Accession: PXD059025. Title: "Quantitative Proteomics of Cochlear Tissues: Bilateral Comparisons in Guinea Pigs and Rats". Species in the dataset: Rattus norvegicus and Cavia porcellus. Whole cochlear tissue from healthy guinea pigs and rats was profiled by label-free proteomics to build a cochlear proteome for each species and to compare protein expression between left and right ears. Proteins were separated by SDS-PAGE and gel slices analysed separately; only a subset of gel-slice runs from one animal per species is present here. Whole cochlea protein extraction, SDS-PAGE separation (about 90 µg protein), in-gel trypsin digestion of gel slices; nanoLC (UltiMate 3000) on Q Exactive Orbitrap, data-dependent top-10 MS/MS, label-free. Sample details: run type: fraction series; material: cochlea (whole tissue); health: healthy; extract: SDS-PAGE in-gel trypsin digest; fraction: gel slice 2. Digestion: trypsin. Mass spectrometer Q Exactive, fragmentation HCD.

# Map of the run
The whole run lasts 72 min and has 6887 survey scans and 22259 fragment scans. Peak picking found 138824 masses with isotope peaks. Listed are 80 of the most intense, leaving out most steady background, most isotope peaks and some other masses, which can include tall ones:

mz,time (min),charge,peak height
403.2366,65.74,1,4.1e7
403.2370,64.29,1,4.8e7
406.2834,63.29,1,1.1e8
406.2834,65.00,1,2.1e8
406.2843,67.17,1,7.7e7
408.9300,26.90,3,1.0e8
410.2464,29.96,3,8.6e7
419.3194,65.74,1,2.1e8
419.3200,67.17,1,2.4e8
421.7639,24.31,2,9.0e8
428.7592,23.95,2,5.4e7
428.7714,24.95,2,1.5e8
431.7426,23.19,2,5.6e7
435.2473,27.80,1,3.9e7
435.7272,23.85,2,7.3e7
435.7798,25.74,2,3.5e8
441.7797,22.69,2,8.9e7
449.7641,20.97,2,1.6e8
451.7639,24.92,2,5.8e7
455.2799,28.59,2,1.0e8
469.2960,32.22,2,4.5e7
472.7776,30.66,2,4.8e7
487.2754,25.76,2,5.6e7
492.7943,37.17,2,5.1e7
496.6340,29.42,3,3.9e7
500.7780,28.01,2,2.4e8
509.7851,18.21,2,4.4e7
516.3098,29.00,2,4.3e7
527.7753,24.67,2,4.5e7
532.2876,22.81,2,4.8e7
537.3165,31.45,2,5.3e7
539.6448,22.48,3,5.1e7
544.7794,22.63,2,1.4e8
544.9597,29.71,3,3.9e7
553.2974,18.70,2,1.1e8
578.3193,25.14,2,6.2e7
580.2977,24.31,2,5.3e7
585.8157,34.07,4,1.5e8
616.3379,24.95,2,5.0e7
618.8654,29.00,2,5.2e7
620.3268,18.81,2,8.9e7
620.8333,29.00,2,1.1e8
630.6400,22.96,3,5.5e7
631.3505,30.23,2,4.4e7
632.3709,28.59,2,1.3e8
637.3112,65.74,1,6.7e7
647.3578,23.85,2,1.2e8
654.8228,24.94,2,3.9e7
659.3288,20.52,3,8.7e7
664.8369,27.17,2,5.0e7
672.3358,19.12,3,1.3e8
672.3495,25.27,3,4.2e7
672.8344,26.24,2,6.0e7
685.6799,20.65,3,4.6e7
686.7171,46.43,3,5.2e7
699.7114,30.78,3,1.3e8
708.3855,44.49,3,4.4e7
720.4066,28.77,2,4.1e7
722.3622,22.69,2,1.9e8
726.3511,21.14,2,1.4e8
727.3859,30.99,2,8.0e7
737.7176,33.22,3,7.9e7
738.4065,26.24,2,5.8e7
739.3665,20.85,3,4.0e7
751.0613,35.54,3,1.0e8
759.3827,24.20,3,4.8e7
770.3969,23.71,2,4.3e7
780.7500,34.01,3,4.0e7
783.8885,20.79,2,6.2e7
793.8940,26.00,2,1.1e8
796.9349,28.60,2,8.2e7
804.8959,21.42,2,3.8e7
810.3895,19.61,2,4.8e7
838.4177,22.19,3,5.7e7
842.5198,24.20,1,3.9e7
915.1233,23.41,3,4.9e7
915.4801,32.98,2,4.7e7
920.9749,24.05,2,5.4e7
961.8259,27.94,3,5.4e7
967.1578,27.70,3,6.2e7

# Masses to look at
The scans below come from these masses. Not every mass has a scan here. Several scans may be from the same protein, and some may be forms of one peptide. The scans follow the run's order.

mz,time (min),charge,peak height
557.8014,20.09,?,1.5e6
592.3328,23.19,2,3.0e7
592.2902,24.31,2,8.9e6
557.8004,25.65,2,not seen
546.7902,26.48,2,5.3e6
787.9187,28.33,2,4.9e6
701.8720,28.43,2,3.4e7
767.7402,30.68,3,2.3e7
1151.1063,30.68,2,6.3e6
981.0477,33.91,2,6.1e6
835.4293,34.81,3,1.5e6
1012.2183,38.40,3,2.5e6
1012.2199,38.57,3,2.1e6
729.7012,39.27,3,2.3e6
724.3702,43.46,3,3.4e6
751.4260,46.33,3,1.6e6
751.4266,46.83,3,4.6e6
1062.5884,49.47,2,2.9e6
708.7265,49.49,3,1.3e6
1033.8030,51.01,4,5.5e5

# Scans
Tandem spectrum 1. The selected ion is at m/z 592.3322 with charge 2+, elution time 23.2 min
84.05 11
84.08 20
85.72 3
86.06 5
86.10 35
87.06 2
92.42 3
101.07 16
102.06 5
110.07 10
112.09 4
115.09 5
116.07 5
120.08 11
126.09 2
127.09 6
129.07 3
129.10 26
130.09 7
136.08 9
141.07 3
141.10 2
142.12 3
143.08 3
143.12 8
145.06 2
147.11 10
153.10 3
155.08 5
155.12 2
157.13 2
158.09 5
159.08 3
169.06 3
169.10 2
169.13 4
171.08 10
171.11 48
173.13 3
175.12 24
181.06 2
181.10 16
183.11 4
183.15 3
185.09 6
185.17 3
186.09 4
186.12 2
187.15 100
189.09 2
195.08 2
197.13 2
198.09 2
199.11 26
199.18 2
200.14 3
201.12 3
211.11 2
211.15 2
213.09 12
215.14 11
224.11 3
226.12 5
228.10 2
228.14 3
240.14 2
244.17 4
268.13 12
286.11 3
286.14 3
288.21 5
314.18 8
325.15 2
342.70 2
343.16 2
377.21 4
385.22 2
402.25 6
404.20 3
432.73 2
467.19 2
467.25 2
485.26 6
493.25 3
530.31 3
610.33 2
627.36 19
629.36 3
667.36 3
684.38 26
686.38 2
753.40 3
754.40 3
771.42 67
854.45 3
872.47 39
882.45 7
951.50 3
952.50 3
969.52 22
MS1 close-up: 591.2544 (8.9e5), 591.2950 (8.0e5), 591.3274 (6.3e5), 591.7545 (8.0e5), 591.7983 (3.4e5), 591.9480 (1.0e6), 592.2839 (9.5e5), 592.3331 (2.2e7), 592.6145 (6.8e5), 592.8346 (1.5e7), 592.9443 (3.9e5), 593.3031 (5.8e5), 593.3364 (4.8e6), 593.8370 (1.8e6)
What it could be: {"TLPTSGPQNLR": "99%"}
Fragment ions:
m/z 84.05: Imm-Q-NH3
m/z 86.10: Imm-L/I
m/z 87.06: Imm-N
m/z 101.07: Imm-Q
m/z 112.09: Imm-R-NH3
m/z 127.09: int. GP-CO
m/z 145.06: int. SG
m/z 155.08: int. GP
m/z 158.09: y1-NH3
m/z 171.08: int. TS-H2O
m/z 171.11: int. PT-CO
m/z 175.12: y1
m/z 181.10: int. PT-H2O
m/z 183.15: int. LP-CO
m/z 187.15: a2
m/z 189.09: int. TS
m/z 197.13: b2-H2O
m/z 199.11: int. PT
m/z 200.14: int. NL-CO
m/z 211.15: int. LP
m/z 215.14: b2
m/z 226.12: int. PQ
m/z 228.14: int. NL
m/z 268.13: int. PTS-H2O
m/z 286.14: int. PTS
m/z 288.21: y2
m/z 314.18: y5(2+)
m/z 342.70: y6(2+)
m/z 343.16: int. PTSG
m/z 377.21: y7-H2O(2+)
m/z 385.22: y3-NH3
m/z 402.25: y3
m/z 485.26: y9(2+)
m/z 530.31: y4
m/z 610.33: y5-NH3
m/z 627.36: y5
m/z 667.36: y6-NH3
m/z 684.38: y6
m/z 753.40: y7-H2O
m/z 754.40: y7-NH3
m/z 771.42: y7
m/z 854.45: y8-H2O
m/z 872.47: y8
m/z 951.50: y9-H2O
m/z 952.50: y9-NH3
m/z 969.52: y9

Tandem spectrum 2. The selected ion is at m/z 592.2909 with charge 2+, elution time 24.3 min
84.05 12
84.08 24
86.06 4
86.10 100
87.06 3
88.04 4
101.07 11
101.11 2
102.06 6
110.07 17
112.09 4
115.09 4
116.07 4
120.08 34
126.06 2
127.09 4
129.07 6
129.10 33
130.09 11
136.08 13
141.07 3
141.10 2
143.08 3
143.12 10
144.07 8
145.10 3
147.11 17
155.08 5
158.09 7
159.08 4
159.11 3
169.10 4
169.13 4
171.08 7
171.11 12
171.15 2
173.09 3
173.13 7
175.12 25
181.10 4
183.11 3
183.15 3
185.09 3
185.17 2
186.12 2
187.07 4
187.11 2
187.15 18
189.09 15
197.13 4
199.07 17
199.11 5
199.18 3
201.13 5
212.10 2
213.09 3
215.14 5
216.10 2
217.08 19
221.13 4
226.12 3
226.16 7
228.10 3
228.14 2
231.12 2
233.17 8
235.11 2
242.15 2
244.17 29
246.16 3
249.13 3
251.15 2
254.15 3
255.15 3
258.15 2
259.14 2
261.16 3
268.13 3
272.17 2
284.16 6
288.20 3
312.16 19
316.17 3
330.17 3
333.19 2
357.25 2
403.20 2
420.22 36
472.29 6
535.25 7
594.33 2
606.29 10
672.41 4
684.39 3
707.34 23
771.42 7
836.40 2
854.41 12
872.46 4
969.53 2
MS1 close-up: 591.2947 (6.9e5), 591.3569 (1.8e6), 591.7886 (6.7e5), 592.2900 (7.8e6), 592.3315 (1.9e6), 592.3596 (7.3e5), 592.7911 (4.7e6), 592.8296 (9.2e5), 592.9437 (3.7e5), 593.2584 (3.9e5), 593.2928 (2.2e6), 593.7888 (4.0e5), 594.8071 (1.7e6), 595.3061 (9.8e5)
What it could be: {"DTLFTADSGTR": "99%"}
Fragment ions:
m/z 86.10: Imm-L/I
m/z 88.04: a1
m/z 112.09: Imm-R-NH3
m/z 120.08: Imm-F
m/z 141.07: int. GT-H2O
m/z 145.10: int. TA-CO
m/z 155.08: int. TA-H2O
m/z 158.09: y1-NH3
m/z 159.08: int. GT
m/z 173.09: int. TA
m/z 175.12: y1
m/z 187.07: int. AD
m/z 187.15: int. TL-CO
m/z 189.09: a2
m/z 197.13: int. TL-H2O
m/z 199.07: b2-H2O
m/z 215.14: int. TL
m/z 217.08: b2
m/z 221.13: int. FT-CO
m/z 231.12: int. FT-H2O
m/z 233.17: int. LF-CO
m/z 249.13: int. FT
m/z 259.14: y2-NH3
m/z 261.16: int. LF
m/z 268.13: y5(2+)
m/z 312.16: b3-H2O
m/z 316.17: y3-NH3
m/z 330.17: b3
m/z 333.19: y3
m/z 403.20: y4-NH3
m/z 420.22: y4
m/z 535.25: y5
m/z 606.29: y6
m/z 707.34: y7
m/z 836.40: y8-H2O
m/z 854.41: y8

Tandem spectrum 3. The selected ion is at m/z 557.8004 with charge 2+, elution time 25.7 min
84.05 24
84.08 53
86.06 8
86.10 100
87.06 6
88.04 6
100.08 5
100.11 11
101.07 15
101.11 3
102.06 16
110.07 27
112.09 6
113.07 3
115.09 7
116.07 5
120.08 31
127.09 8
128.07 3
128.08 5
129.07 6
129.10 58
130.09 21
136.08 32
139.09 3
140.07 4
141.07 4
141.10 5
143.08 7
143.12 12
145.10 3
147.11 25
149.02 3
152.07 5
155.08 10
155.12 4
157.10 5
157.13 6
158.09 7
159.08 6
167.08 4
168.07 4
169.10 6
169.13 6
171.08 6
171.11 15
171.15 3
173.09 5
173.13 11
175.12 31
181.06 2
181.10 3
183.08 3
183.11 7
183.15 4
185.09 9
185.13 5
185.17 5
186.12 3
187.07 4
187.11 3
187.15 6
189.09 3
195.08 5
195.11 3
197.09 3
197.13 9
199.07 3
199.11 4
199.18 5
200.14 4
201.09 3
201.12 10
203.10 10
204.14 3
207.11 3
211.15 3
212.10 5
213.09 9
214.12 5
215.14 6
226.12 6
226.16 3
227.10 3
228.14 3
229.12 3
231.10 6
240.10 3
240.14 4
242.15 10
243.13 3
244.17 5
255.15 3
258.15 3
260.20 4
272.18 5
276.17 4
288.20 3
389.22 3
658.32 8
What it could be: {"TEFKLDAYK": "75%"}
Fragment ions:
m/z 84.05: Imm-E-H2O
m/z 84.08: Imm-K-NH3
m/z 86.10: Imm-L/I
m/z 88.04: Imm-D
m/z 101.11: Imm-K
m/z 102.06: Imm-E
m/z 120.08: Imm-F
m/z 129.10: y1-H2O
m/z 130.09: y1-NH3
m/z 136.08: Imm-Y
m/z 147.11: y1
m/z 203.10: a2
m/z 213.09: b2-H2O
m/z 231.10: b2

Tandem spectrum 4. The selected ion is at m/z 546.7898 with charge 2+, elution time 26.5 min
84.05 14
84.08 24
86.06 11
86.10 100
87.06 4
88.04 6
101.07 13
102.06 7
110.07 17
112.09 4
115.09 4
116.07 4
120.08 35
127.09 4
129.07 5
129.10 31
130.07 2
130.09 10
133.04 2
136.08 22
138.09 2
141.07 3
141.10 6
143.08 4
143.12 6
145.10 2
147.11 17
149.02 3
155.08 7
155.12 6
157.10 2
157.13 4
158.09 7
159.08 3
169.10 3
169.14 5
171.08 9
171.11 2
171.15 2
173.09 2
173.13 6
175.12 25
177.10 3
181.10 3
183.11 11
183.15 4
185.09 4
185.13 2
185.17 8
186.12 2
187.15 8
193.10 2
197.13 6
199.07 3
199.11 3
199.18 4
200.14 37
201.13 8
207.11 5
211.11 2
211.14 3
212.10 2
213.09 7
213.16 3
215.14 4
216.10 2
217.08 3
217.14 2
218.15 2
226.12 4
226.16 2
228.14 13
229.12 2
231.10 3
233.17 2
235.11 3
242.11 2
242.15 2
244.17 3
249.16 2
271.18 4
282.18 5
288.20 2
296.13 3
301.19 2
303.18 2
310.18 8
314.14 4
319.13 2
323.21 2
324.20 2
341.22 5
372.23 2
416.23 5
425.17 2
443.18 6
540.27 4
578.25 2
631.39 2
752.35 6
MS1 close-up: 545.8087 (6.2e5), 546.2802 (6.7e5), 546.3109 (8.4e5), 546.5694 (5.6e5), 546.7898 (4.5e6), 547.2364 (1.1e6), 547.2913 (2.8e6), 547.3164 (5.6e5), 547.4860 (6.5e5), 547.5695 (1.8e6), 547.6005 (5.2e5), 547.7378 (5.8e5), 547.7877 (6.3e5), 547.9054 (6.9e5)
What it could be: {"NLLPDTEYK": "95%"}
Fragment ions:
m/z 84.05: Imm-E-H2O
m/z 84.08: Imm-K-NH3
m/z 86.10: Imm-L/I
m/z 87.06: a1
m/z 88.04: Imm-D
m/z 102.06: Imm-E
m/z 129.10: y1-H2O
m/z 130.09: y1-NH3
m/z 136.08: Imm-Y
m/z 147.11: y1
m/z 200.14: a2
m/z 211.11: b2-NH3
m/z 228.14: b2
m/z 296.13: int. PDT-H2O
m/z 310.18: y2
m/z 314.14: int. PDT
m/z 323.21: b3-H2O
m/z 324.20: b3-NH3
m/z 341.22: b3
m/z 443.18: int. PDTE
m/z 540.27: y4
m/z 752.35: y6

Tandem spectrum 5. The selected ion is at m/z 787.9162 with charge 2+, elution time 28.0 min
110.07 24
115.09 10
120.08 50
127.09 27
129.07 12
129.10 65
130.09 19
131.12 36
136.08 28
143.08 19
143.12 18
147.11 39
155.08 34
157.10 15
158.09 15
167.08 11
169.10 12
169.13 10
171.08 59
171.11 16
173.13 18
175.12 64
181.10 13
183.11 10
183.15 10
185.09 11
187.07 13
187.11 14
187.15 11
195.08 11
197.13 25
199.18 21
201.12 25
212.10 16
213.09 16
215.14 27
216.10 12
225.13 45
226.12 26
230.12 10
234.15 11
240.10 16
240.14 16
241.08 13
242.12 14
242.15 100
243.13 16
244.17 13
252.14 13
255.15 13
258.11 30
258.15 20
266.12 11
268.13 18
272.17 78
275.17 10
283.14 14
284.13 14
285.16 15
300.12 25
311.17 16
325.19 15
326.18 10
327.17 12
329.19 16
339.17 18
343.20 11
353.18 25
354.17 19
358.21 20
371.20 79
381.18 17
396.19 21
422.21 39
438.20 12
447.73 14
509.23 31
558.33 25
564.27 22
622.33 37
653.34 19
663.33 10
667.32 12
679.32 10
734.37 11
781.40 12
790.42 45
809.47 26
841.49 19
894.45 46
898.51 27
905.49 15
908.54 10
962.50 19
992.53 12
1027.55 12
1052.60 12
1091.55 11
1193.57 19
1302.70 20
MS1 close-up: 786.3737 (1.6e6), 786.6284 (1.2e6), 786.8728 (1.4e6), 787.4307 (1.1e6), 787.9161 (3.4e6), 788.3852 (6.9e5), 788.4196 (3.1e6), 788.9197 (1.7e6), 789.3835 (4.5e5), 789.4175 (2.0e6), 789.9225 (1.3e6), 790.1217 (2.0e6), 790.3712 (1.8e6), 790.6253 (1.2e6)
What it could be: {"LQEIEGPSVSIM(ox)QK": "99%"}
Fragment ions:
m/z 129.10: y1-H2O
m/z 130.09: y1-NH3
m/z 147.11: y1
m/z 225.13: b2-NH3
m/z 242.12: int. GPS
m/z 242.15: b2
m/z 258.15: y2-NH3
m/z 266.12: int. EGP-H2O
m/z 275.17: y2
m/z 284.13: int. EGP
m/z 343.20: a3
m/z 353.18: b3-H2O
m/z 354.17: b3-NH3
m/z 358.21: y3-CH4SO
m/z 371.20: b3
m/z 422.21: y3
m/z 558.33: y5-CH4SO
m/z 622.33: y5
m/z 790.42: y7-H2O
m/z 898.51: y9-CH4SO
m/z 905.49: y8
m/z 962.50: y9
m/z 1027.55: y10-CH4SO
m/z 1091.55: y10

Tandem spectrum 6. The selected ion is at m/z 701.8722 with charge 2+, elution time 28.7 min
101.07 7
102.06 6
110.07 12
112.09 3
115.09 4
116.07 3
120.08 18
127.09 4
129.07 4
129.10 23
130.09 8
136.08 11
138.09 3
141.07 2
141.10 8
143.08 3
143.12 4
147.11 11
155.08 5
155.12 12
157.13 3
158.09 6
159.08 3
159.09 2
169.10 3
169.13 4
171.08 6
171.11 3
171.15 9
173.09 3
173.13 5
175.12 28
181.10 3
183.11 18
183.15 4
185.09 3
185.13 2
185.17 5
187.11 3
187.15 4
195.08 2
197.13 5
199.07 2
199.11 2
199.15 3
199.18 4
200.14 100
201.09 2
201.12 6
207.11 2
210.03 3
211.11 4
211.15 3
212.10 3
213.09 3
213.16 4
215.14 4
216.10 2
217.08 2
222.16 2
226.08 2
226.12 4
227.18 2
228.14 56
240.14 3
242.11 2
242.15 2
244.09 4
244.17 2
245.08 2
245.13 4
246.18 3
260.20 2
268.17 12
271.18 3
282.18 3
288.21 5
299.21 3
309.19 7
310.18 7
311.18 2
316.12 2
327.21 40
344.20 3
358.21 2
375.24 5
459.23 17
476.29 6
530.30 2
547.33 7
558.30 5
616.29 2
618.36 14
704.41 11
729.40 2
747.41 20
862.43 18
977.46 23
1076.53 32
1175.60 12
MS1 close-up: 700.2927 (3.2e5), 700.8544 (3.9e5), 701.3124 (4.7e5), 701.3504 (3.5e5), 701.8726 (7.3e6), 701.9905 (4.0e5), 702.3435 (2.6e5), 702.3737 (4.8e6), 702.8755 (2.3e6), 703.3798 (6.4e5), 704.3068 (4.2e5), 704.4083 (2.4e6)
What it could be: {"NLVVDDEAATSLR": "99%"}
Fragment ions:
m/z 102.06: Imm-E
m/z 112.09: Imm-R-NH3
m/z 115.09: int. AA-CO
m/z 143.08: int. AA
m/z 155.08: int. AT-H2O
m/z 158.09: y1-NH3
m/z 171.15: int. VV-CO
m/z 173.09: int. AT
m/z 173.13: int. SL-CO
m/z 175.12: y1
m/z 183.11: int. SL-H2O
m/z 185.17: int. LV-CO
m/z 199.15: int. VV
m/z 200.14: a2
m/z 201.09: int. EA
m/z 201.12: int. SL
m/z 211.11: b2-NH3
m/z 213.16: int. LV
m/z 217.08: int. DE-CO
m/z 228.14: b2
m/z 245.08: int. DE
m/z 271.18: y2-NH3
m/z 288.21: y2
m/z 299.21: a3
m/z 309.19: b3-H2O
m/z 310.18: b3-NH3
m/z 316.12: int. DEA
m/z 327.21: b3
m/z 358.21: y3-NH3
m/z 375.24: y3
m/z 476.29: y4
m/z 530.30: y5-NH3
m/z 547.33: y5
m/z 618.36: y6
m/z 729.40: y7-H2O
m/z 747.41: y7
m/z 862.43: y8
m/z 977.46: y9
m/z 1076.53: y10
m/z 1175.60: y11

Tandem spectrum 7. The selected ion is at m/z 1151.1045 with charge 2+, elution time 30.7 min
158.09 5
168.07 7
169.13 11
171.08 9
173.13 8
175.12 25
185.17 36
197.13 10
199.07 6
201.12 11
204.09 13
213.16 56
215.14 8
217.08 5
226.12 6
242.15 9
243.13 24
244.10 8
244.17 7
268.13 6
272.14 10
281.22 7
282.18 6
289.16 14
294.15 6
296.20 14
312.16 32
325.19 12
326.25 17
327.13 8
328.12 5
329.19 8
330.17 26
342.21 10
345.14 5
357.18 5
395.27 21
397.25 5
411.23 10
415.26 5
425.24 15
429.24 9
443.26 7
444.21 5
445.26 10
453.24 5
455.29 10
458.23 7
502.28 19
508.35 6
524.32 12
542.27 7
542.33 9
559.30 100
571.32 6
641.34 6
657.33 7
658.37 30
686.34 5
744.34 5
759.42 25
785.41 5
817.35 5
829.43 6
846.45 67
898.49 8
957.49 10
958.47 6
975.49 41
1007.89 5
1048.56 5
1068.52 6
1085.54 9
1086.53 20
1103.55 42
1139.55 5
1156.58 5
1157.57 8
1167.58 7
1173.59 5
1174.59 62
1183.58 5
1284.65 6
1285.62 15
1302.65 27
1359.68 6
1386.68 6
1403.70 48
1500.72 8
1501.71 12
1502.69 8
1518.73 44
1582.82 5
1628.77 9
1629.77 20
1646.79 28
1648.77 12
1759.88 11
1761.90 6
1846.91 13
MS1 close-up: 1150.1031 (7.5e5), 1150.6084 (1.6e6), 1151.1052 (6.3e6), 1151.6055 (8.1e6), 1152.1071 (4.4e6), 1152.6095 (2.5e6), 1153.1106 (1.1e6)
What it could be: {"IVLESLQDTQAQESTVGGGVNR": "99%"}
Fragment ions:
m/z 158.09: y1-NH3
m/z 173.13: int. SL-CO
m/z 175.12: y1
m/z 185.17: a2
m/z 199.07: int. ES-H2O
m/z 201.12: int. SL
m/z 213.16: b2
m/z 215.14: int. LE-CO
m/z 217.08: int. ES
m/z 242.15: int. LQ
m/z 243.13: int. LE
m/z 244.10: int. QD
m/z 272.14: y2-NH3
m/z 289.16: y2
m/z 312.16: int. LES-H2O
m/z 326.25: b3
m/z 327.13: int. QDT-H2O
m/z 329.19: int. SLQ
m/z 330.17: int. LES
m/z 342.21: int. VLE
m/z 345.14: int. QDT
m/z 357.18: int. LQD
m/z 429.24: int. VLES
m/z 443.26: int. LESL
m/z 445.26: y4
m/z 455.29: b4
m/z 458.23: int. ESLQ
m/z 502.28: y5
m/z 524.32: b5-H2O
m/z 542.27: y6-NH3
m/z 542.33: b5
m/z 559.30: y6
m/z 641.34: y7-NH3
m/z 658.37: y7
m/z 759.42: y8
m/z 829.43: y9-NH3
m/z 846.45: y9
m/z 898.49: b8
m/z 957.49: y10-H2O
m/z 958.47: y10-NH3
m/z 975.49: y10
m/z 1085.54: y11-H2O
m/z 1086.53: y11-NH3
m/z 1103.55: y11
m/z 1156.58: y12-H2O
m/z 1157.57: y12-NH3
m/z 1174.59: y12
m/z 1285.62: y13-NH3
m/z 1302.65: y13
m/z 1386.68: y14-NH3
m/z 1403.70: y14
m/z 1500.72: y15-H2O
m/z 1501.71: y15-NH3
m/z 1518.73: y15
m/z 1628.77: y16-H2O
m/z 1629.77: y16-NH3
m/z 1646.79: y16
m/z 1759.88: y17
m/z 1846.91: y18

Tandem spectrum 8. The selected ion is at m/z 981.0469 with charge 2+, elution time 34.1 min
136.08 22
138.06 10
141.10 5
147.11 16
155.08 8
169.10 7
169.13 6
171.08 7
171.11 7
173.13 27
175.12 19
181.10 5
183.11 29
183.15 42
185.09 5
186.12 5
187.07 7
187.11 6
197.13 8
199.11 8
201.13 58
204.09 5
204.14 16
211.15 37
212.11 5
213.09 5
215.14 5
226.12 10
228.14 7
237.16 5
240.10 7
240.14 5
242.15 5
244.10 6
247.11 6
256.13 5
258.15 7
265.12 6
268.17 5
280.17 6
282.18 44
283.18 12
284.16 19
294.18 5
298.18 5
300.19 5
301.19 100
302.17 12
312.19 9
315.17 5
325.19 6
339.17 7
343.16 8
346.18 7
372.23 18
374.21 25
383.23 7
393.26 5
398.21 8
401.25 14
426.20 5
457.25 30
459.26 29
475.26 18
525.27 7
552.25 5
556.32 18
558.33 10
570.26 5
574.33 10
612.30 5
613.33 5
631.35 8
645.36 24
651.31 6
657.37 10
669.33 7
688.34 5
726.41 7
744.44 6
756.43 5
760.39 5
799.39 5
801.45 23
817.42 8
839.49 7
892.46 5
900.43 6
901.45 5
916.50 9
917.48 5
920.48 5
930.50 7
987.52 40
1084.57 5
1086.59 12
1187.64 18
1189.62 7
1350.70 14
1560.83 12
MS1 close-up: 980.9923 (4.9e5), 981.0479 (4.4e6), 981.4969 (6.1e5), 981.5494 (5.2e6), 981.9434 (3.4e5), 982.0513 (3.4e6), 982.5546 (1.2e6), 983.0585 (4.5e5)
What it could be: {"VTVTPIYTVGEGVSVSAPGK": "99%"}
Fragment ions:
m/z 136.08: Imm-Y
m/z 141.10: int. AP-CO
m/z 147.11: y1
m/z 155.08: int. PG
m/z 169.10: int. AP
m/z 171.11: int. TP-CO
m/z 173.13: a2
m/z 181.10: int. TP-H2O
m/z 183.11: b2-H2O
m/z 183.15: int. PI-CO
m/z 186.12: y2-H2O
m/z 187.07: int. GE
m/z 187.11: y2-NH3
m/z 199.11: int. TP
m/z 201.13: b2
m/z 204.14: y2
m/z 211.15: int. PI
m/z 226.12: int. APG
m/z 240.14: int. TVG-H2O
m/z 244.10: int. GEG
m/z 247.11: int. YT-H2O
m/z 256.13: int. SAP
m/z 258.15: int. TVG
m/z 265.12: int. YT
m/z 280.17: int. VTP-H2O
m/z 282.18: b3-H2O
m/z 284.16: y3-NH3
m/z 294.18: int. TPI-H2O
m/z 298.18: int. VTP
m/z 300.19: b3
m/z 301.19: y3
m/z 302.17: int. TVT
m/z 312.19: int. TPI
m/z 343.16: int. VGEG
m/z 372.23: y4
m/z 374.21: int. PIY
m/z 383.23: b4-H2O
m/z 401.25: b4
m/z 459.26: y5
m/z 475.26: int. TPIY
m/z 558.33: y6
m/z 574.33: int. PIYTV
m/z 631.35: int. PIYTVG
m/z 645.36: y7
m/z 801.45: y9
m/z 930.50: y10
m/z 987.52: y11
m/z 1086.59: y12
m/z 1187.64: y13
m/z 1350.70: y14
m/z 1560.83: y16

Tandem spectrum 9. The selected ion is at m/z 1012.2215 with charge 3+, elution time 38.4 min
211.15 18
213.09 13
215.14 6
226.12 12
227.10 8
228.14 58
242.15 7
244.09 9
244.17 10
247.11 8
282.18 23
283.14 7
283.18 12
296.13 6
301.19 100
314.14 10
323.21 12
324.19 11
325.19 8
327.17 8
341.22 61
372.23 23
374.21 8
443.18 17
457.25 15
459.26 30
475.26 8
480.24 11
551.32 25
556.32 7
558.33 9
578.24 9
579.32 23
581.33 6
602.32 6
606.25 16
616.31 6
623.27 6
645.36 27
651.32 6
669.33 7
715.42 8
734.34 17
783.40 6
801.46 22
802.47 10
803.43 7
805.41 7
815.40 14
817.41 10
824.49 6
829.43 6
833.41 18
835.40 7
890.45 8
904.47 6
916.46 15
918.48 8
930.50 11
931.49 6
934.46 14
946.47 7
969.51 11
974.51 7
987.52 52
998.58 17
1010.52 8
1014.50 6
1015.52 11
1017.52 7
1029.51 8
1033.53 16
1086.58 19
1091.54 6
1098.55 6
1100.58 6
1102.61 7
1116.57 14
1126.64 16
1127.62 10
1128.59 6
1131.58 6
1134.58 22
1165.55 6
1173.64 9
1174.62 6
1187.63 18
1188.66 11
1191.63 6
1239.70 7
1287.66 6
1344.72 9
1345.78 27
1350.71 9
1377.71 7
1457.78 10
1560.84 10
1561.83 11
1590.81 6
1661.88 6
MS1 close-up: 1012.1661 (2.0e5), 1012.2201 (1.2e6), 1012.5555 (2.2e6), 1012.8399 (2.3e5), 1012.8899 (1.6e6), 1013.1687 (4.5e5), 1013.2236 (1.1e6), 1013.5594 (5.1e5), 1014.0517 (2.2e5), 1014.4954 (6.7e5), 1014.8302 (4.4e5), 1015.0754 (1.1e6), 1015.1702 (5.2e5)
Relative to scan 8, the neutral mass is about 1073.56 Da heavier. Shared peaks include scan 8's y7, y9, y10, y11, y12, y13, y14 and y16.
What it could be: {"NLLPDTEYKVTVTPIYTVGEGVSVSAPGK": "99%"}
Fragment ions:
m/z 226.12: int. APG
m/z 228.14: b2
m/z 244.09: int. GEG
m/z 283.18: y3-H2O
m/z 296.13: int. PDT-H2O
m/z 301.19: y3
m/z 314.14: int. PDT
m/z 323.21: b3-H2O
m/z 324.19: b3-NH3
m/z 341.22: b3
m/z 372.23: y4
m/z 374.21: int. PIY
m/z 443.18: int. PDTE
m/z 459.26: y5
m/z 475.26: int. TPIY
m/z 558.33: y6
m/z 606.25: int. PDTEY
m/z 645.36: y7
m/z 734.34: int. PDTEYK
m/z 783.40: b7
m/z 801.46: y9
m/z 930.50: y10
m/z 946.47: b8
m/z 969.51: y11-H2O
m/z 987.52: y11
m/z 1086.58: y12
m/z 1126.64: y22(2+)
m/z 1173.64: b10
m/z 1187.63: y13
m/z 1350.71: y14
m/z 1457.78: b13-NH3
m/z 1560.84: y16
m/z 1661.88: y17

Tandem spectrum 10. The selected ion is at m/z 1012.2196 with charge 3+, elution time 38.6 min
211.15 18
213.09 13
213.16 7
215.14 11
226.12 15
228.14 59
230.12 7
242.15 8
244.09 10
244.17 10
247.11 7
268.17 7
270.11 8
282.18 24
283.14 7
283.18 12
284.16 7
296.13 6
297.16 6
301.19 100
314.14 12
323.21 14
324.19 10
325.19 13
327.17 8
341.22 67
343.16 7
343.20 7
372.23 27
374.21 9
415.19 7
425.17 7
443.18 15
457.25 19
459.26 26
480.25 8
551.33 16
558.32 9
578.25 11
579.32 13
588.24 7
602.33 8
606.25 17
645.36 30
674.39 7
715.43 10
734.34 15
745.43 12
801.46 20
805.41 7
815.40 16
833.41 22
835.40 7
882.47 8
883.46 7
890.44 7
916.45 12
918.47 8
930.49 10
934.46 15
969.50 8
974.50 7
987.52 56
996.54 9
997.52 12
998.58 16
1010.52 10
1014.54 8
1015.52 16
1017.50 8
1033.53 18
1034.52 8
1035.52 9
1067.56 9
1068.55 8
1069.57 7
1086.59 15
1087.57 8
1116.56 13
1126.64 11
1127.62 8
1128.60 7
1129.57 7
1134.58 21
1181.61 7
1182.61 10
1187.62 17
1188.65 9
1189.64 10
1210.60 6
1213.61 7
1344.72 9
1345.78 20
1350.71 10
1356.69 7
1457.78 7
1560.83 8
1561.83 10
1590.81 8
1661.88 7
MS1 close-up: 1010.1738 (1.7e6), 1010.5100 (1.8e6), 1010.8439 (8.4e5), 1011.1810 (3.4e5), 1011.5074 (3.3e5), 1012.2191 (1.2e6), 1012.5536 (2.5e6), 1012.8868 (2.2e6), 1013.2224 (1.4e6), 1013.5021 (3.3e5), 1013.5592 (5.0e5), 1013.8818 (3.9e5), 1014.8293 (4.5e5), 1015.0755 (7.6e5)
Same precursor as scan 9 and at about the same time. Shared peaks include scan 9's y10, y11, y12, y13, y14, y16, y17 and y22(2+).
What it could be: {"NLLPDTEYKVTVTPIYTVGEGVSVSAPGK": "99%"}
Fragment ions:
m/z 226.12: int. APG
m/z 228.14: b2
m/z 244.09: int. GEG
m/z 283.18: y3-H2O
m/z 284.16: y3-NH3
m/z 296.13: int. PDT-H2O
m/z 301.19: y3
m/z 314.14: int. PDT
m/z 323.21: b3-H2O
m/z 324.19: b3-NH3
m/z 341.22: b3
m/z 343.16: int. VGEG
m/z 343.20: int. GVSV
m/z 372.23: y4
m/z 374.21: int. PIY
m/z 443.18: int. PDTE
m/z 459.26: y5
m/z 558.32: y6
m/z 606.25: int. PDTEY
m/z 645.36: y7
m/z 734.34: int. PDTEYK
m/z 801.46: y9
m/z 930.49: y10
m/z 969.50: y11-H2O
m/z 987.52: y11
m/z 1068.55: y12-H2O
m/z 1069.57: y12-NH3
m/z 1086.59: y12
m/z 1126.64: y22(2+)
m/z 1182.61: y23-NH3(2+)
m/z 1187.62: y13
m/z 1350.71: y14
m/z 1356.69: b12-NH3
m/z 1457.78: b13-NH3
m/z 1560.83: y16
m/z 1561.83: y16 13C
m/z 1661.88: y17

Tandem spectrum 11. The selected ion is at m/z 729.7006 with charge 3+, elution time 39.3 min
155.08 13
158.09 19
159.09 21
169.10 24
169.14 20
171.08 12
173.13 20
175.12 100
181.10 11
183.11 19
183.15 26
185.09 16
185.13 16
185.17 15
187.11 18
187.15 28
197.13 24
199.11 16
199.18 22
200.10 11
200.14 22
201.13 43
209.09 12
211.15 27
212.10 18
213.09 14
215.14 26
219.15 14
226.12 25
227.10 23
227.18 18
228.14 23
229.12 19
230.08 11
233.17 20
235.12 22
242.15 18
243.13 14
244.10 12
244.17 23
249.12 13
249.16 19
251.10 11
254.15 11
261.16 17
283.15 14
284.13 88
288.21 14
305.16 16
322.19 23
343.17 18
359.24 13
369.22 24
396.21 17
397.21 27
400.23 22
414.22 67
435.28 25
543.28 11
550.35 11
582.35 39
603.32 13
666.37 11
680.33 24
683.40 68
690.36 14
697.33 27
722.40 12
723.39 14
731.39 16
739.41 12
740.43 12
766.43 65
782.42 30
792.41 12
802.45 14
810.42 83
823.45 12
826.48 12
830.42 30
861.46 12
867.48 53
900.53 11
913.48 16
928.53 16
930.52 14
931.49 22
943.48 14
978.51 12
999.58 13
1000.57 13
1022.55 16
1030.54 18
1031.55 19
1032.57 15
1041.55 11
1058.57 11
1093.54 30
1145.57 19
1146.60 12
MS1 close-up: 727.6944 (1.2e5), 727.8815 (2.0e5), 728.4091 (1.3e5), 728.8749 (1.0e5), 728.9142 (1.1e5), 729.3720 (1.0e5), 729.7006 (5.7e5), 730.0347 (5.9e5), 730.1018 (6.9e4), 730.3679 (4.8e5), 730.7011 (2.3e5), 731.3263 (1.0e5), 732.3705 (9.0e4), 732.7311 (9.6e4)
What it could be: {"YLHPEGLPADYTM(ox)TFLFR": "99%"}
Fragment ions:
m/z 158.09: y1-NH3
m/z 175.12: y1
m/z 249.16: a2
m/z 284.13: int. PEG
m/z 305.16: y2-NH3
m/z 322.19: y2
m/z 396.21: b3-H2O
m/z 397.21: int. PEGL
m/z 414.22: b3
m/z 435.28: y3
m/z 582.35: y4
m/z 666.37: y5-NH3
m/z 680.33: y11-H2O(2+)
m/z 683.40: y5
m/z 697.33: b6
m/z 766.43: y6-CH4SO
m/z 782.42: a7
m/z 792.41: b7-H2O
m/z 810.42: b7
m/z 830.42: y6
m/z 867.48: y7-CH4SO
m/z 913.48: y7-H2O
m/z 931.49: y7
m/z 978.51: b9
m/z 1030.54: y8-CH4SO
m/z 1031.55: y8-CH4SO 13C
m/z 1093.54: b10
m/z 1145.57: y9-CH4SO

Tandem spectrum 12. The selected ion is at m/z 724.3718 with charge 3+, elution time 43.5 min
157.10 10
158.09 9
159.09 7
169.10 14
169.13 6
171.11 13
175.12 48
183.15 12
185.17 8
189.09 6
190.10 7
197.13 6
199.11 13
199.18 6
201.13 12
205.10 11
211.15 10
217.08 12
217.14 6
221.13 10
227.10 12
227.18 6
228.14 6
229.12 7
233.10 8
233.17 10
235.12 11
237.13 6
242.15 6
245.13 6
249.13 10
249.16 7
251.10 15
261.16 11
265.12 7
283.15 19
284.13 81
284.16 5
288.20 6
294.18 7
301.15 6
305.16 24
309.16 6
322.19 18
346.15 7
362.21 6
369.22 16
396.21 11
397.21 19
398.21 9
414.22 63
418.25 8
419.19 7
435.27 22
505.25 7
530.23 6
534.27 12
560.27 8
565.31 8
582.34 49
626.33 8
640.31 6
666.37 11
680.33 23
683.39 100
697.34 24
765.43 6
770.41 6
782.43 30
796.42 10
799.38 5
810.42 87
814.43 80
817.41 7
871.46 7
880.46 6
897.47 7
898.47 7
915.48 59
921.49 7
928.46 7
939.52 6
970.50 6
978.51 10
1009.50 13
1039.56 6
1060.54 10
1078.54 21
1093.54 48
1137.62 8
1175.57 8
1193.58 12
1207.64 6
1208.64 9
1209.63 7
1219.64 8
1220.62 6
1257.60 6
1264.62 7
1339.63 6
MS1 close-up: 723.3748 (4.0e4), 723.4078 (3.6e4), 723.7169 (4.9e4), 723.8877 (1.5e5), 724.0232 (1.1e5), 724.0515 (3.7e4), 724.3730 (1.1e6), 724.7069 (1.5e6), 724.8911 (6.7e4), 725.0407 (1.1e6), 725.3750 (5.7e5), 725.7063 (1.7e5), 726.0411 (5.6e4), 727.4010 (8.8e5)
Against scan 11, this peptide measures about 15.99 Da lighter. Shared peaks include that scan's b7, b9, b10, y1, y2, y3, y4 and y5. Shifted by that mass: that scan's y6 to 814.43, y7 to 915.48.
What it could be: {"YLHPEGLPADYTMTFLFR": "99%"}
Fragment ions:
m/z 158.09: y1-NH3
m/z 169.10: int. PA
m/z 171.11: int. GL
m/z 175.12: y1
m/z 183.15: int. LP-CO
m/z 199.11: int. PE-CO
m/z 205.10: int. TM-CO
m/z 211.15: int. LP
m/z 221.13: int. TF-CO
m/z 227.10: int. PE
m/z 233.10: int. TM
m/z 233.17: int. FL-CO
m/z 235.12: int. HP
m/z 237.13: int. YT-CO
m/z 249.13: int. TF
m/z 249.16: a2
m/z 261.16: int. FL
m/z 265.12: int. YT
m/z 284.13: int. PEG
m/z 305.16: y2-NH3
m/z 322.19: y2
m/z 362.21: int. TFL
m/z 396.21: b3-H2O
m/z 397.21: int. PEGL
m/z 414.22: b3
m/z 418.25: y3-NH3
m/z 435.27: y3
m/z 582.34: y4
m/z 640.31: b5
m/z 666.37: y5-NH3
m/z 683.39: y5
m/z 697.34: b6
m/z 782.43: a7
m/z 796.42: y6-H2O
m/z 810.42: b7
m/z 814.43: y6
m/z 897.47: y7-H2O
m/z 898.47: y7-H2O 13C
m/z 915.48: y7
m/z 978.51: b9
m/z 1060.54: y8-H2O
m/z 1078.54: y8
m/z 1093.54: b10
m/z 1175.57: y9-H2O
m/z 1193.58: y9
m/z 1264.62: y10
m/z 1339.63: b12-H2O

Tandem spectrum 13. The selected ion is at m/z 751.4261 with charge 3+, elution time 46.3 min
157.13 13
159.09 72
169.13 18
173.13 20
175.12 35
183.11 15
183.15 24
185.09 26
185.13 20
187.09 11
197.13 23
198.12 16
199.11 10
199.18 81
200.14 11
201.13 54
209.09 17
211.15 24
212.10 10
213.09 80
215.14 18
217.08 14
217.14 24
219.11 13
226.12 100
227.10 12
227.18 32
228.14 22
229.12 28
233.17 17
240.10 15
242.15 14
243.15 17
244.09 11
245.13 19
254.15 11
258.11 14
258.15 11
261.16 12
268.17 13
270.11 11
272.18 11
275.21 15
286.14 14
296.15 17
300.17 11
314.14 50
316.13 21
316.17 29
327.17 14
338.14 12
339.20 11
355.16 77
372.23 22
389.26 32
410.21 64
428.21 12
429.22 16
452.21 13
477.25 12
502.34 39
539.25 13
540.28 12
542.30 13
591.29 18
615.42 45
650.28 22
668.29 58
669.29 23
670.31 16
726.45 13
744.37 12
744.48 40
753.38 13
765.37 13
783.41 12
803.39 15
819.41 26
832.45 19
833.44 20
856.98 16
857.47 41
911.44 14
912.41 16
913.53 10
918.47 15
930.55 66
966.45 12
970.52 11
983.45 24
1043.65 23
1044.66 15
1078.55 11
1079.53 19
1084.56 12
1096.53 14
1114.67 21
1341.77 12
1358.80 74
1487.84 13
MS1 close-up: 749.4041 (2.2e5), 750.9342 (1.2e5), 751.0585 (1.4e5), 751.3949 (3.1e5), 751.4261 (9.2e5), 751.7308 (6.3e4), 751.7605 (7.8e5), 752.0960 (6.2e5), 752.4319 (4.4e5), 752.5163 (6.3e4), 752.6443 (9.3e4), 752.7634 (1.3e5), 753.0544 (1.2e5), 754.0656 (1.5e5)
What it could be: {"ILPDTPQEPFALWEILNKK": "99%"}
Fragment ions:
m/z 159.09: Imm-W
m/z 199.18: a2
m/z 227.18: b2
m/z 275.21: y2
m/z 314.14: int. PDT
m/z 316.17: int. PFA
m/z 327.17: int. TPQ
m/z 355.16: int. PQE
m/z 372.23: y3-NH3
m/z 389.26: y3
m/z 429.22: int. LWE
m/z 502.34: y4
m/z 539.25: int. PDTPQ
m/z 542.30: int. LWEI
m/z 615.42: y5
m/z 668.29: int. PDTPQE
m/z 726.45: y6-H2O
m/z 856.98: y14(2+)
m/z 913.53: y7-NH3
m/z 930.55: y7
m/z 1114.67: y9
m/z 1341.77: y11-NH3
m/z 1358.80: y11
m/z 1487.84: y12

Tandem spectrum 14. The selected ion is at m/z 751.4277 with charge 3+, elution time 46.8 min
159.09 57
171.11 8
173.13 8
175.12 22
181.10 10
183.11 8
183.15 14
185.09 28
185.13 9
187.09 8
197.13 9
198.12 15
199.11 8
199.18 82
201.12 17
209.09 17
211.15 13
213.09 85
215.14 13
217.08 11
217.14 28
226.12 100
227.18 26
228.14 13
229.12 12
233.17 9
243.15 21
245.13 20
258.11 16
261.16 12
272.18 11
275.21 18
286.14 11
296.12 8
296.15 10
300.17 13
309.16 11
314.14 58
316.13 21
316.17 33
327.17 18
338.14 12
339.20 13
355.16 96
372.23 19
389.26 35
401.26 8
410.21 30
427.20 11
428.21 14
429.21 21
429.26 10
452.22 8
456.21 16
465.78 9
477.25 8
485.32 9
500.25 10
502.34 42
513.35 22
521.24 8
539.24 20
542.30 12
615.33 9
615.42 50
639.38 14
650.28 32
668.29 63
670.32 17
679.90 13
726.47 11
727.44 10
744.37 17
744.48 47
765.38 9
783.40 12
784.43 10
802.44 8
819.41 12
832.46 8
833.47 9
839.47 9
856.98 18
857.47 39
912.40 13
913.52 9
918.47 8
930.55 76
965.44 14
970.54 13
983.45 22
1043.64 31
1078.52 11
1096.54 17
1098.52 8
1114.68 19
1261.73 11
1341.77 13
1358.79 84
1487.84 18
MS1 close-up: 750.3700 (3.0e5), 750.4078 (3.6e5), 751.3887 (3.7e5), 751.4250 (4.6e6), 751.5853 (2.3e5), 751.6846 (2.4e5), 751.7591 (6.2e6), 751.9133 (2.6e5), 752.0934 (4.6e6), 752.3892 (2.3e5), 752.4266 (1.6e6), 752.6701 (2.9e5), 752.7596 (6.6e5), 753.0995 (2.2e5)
Same precursor as scan 13. Shared peaks include that scan's y3, y4, y5, y7, y9, y11, y12 and y14(2+).
What it could be: {"ILPDTPQEPFALWEILNKK": "99%"}
Fragment ions:
m/z 159.09: Imm-W
m/z 199.18: a2
m/z 227.18: b2
m/z 275.21: y2
m/z 309.16: int. TPQ-H2O
m/z 314.14: int. PDT
m/z 316.17: int. PFA
m/z 327.17: int. TPQ
m/z 355.16: int. PQE
m/z 372.23: y3-NH3
m/z 389.26: y3
m/z 452.22: int. PQEP
m/z 456.21: int. TPQE
m/z 465.78: y7(2+)
m/z 485.32: y4-NH3
m/z 500.25: int. ALWE
m/z 502.34: y4
m/z 542.30: int. LWEI
m/z 615.33: int. PFALW
m/z 615.42: y5
m/z 668.29: int. PDTPQE
m/z 679.90: y11(2+)
m/z 726.47: y6-H2O
m/z 727.44: y6-NH3
m/z 856.98: y14(2+)
m/z 913.52: y7-NH3
m/z 930.55: y7
m/z 1043.64: y8
m/z 1114.68: y9
m/z 1261.73: y10
m/z 1341.77: y11-NH3
m/z 1358.79: y11
m/z 1487.84: y12

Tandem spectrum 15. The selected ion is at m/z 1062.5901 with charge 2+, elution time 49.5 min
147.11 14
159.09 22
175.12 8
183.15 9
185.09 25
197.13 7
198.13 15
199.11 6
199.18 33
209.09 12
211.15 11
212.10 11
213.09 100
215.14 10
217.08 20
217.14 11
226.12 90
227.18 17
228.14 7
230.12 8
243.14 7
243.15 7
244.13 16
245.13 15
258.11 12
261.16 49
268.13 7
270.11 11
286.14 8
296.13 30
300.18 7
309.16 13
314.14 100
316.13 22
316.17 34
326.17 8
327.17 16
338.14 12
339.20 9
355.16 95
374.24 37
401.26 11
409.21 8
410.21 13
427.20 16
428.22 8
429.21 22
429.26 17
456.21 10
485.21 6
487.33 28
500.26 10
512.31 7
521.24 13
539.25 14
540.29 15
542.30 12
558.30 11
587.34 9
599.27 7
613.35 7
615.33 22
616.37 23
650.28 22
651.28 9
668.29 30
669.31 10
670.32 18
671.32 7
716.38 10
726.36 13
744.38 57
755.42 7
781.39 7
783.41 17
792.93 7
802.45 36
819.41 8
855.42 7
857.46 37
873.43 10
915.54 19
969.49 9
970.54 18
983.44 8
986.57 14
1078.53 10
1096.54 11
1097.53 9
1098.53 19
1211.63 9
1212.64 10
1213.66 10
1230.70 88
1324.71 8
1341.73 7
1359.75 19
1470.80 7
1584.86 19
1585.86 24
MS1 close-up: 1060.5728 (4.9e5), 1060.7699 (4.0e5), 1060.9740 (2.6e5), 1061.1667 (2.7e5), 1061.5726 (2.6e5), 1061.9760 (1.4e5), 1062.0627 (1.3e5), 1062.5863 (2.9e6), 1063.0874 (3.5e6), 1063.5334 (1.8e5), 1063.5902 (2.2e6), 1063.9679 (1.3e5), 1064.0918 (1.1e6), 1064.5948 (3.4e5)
Relative to scan 13, this peptide measures about 128.09 Da lighter. Shared peaks include that scan's b2. Moved by the same mass: scan 13's y2 to 147.11 (y1 here), y3 to 261.16 (y2 here), y4 to 374.24 (y3 here), y5 to 487.33 (y4 here), y7 to 802.45 (y6 here).
What it could be: {"ILPDTPQEPFALWEILNK": "99%"}
Fragment ions:
m/z 147.11: y1
m/z 159.09: Imm-W
m/z 199.18: a2
m/z 227.18: b2
m/z 243.15: y2-H2O
m/z 244.13: y2-NH3
m/z 261.16: y2
m/z 296.13: int. PDT-H2O
m/z 309.16: int. TPQ-H2O
m/z 314.14: int. PDT
m/z 316.17: int. PFA
m/z 326.17: int. LPD
m/z 327.17: int. TPQ
m/z 355.16: int. PQE
m/z 374.24: y3
m/z 429.21: int. LWE
m/z 429.26: int. PFAL
m/z 456.21: int. TPQE
m/z 487.33: y4
m/z 500.26: int. ALWE
m/z 539.25: int. PDTPQ
m/z 542.30: int. LWEI
m/z 615.33: int. PFALW
m/z 616.37: y5
m/z 668.29: int. PDTPQE
m/z 670.32: int. PQEPFA
m/z 744.38: int. PFALWE
m/z 792.93: y13(2+)
m/z 802.45: y6
m/z 915.54: y7
m/z 986.57: y8
m/z 1230.70: y10
m/z 1341.73: y11-H2O
m/z 1359.75: y11
m/z 1584.86: y13
m/z 1585.86: y13 13C

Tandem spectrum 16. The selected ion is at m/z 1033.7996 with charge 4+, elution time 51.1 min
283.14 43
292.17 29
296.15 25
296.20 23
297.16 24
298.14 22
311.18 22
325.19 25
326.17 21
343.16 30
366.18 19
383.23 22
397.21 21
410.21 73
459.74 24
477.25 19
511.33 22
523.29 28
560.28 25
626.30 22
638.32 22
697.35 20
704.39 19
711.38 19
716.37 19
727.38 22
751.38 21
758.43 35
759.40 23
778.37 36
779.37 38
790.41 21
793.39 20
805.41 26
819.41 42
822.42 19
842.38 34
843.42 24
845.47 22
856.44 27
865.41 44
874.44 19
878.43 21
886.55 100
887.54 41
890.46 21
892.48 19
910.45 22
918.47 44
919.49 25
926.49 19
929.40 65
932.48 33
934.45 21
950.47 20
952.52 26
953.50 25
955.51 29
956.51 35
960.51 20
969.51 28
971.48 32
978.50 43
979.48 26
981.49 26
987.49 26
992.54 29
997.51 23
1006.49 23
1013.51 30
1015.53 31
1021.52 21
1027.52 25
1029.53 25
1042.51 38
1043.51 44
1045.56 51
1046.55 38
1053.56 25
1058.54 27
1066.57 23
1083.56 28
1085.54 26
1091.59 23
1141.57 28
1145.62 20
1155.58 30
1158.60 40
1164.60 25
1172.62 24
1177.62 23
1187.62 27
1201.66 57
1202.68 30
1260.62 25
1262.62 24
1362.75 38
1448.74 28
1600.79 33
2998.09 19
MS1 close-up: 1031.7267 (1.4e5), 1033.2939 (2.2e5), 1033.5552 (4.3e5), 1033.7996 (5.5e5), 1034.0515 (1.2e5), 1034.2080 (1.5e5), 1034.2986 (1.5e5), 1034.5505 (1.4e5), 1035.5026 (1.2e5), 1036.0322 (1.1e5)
What it could be: {"IVYKPVSVPGQTLETFVGADVNTIVMTNLLSGM(ox)DYNVK as its M+3 isotope": "25%", "IVYKPVSVPGQTLETFVGADVN(deam)TIVMTNLLSGM(ox)DYNVK as its M+2 isotope": "20%", "IVYKPVSVPGQ(deam)TLETFVGADVNTIVMTNLLSGM(ox)DYNVK as its M+2 isotope": "5%"}
Either deamidation, or the instrument picked a heavier isotope.
Fragment ions (top candidate):
m/z 523.29: y4
m/z 626.30: y11-H2O(2+)
m/z 638.32: y5
m/z 842.38: y7
m/z 865.41: y8-CH4SO
m/z 886.55: b8
m/z 929.40: y8
m/z 978.50: y9-CH4SO
m/z 1042.51: y9
m/z 1043.51: y9 13C
m/z 1155.58: y10
m/z 1600.79: y14

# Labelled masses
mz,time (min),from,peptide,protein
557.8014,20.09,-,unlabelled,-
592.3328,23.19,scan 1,TLPTSGPQNLR,Col14a1
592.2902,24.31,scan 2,DTLFTADSGTR,Col14a1
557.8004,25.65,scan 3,TEFKLDAYK (uncertain),"Col14a1, if the peptide is right"
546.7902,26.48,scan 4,NLLPDTEYK,Col14a1
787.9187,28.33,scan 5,LQEIEGPSVSIM(ox)QK,Col14a1
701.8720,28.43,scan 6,NLVVDDEAATSLR,Col14a1
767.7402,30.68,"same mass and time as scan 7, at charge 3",IVLESLQDTQAQESTVGGGVNR,Col14a1
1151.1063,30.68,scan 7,IVLESLQDTQAQESTVGGGVNR,Col14a1
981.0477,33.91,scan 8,VTVTPIYTVGEGVSVSAPGK,Col14a1
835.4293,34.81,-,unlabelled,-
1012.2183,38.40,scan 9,NLLPDTEYKVTVTPIYTVGEGVSVSAPGK,Col14a1
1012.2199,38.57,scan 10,NLLPDTEYKVTVTPIYTVGEGVSVSAPGK,Col14a1
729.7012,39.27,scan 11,YLHPEGLPADYTM(ox)TFLFR,Col14a1
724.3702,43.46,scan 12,YLHPEGLPADYTMTFLFR,Col14a1
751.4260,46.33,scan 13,ILPDTPQEPFALWEILNKK,Col14a1
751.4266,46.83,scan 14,ILPDTPQEPFALWEILNKK,Col14a1
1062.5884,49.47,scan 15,ILPDTPQEPFALWEILNK,Col14a1
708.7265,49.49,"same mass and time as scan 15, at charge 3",ILPDTPQEPFALWEILNK,Col14a1
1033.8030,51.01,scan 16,IVYKPVSVPGQTLETFVGADVNTIVMTNLLSGM(ox)DYNVK as its M+3 isotope (only a guess),"Col14a1, if the peptide is right"

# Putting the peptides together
- Scans 1, 2, 4, 5, 6, 7, 8, 9, 10, 11, 12, 13, 14 and 15: 11 peptides of Collagen alpha-1(XIV) chain (Col14a1, A6HRH1). These scans cover residues 741-753, 795-834, 948-969, 989-1002, 1119-1129 and 1274-1310 of its 1794 residues. Scans 3 and 16 may belong here too.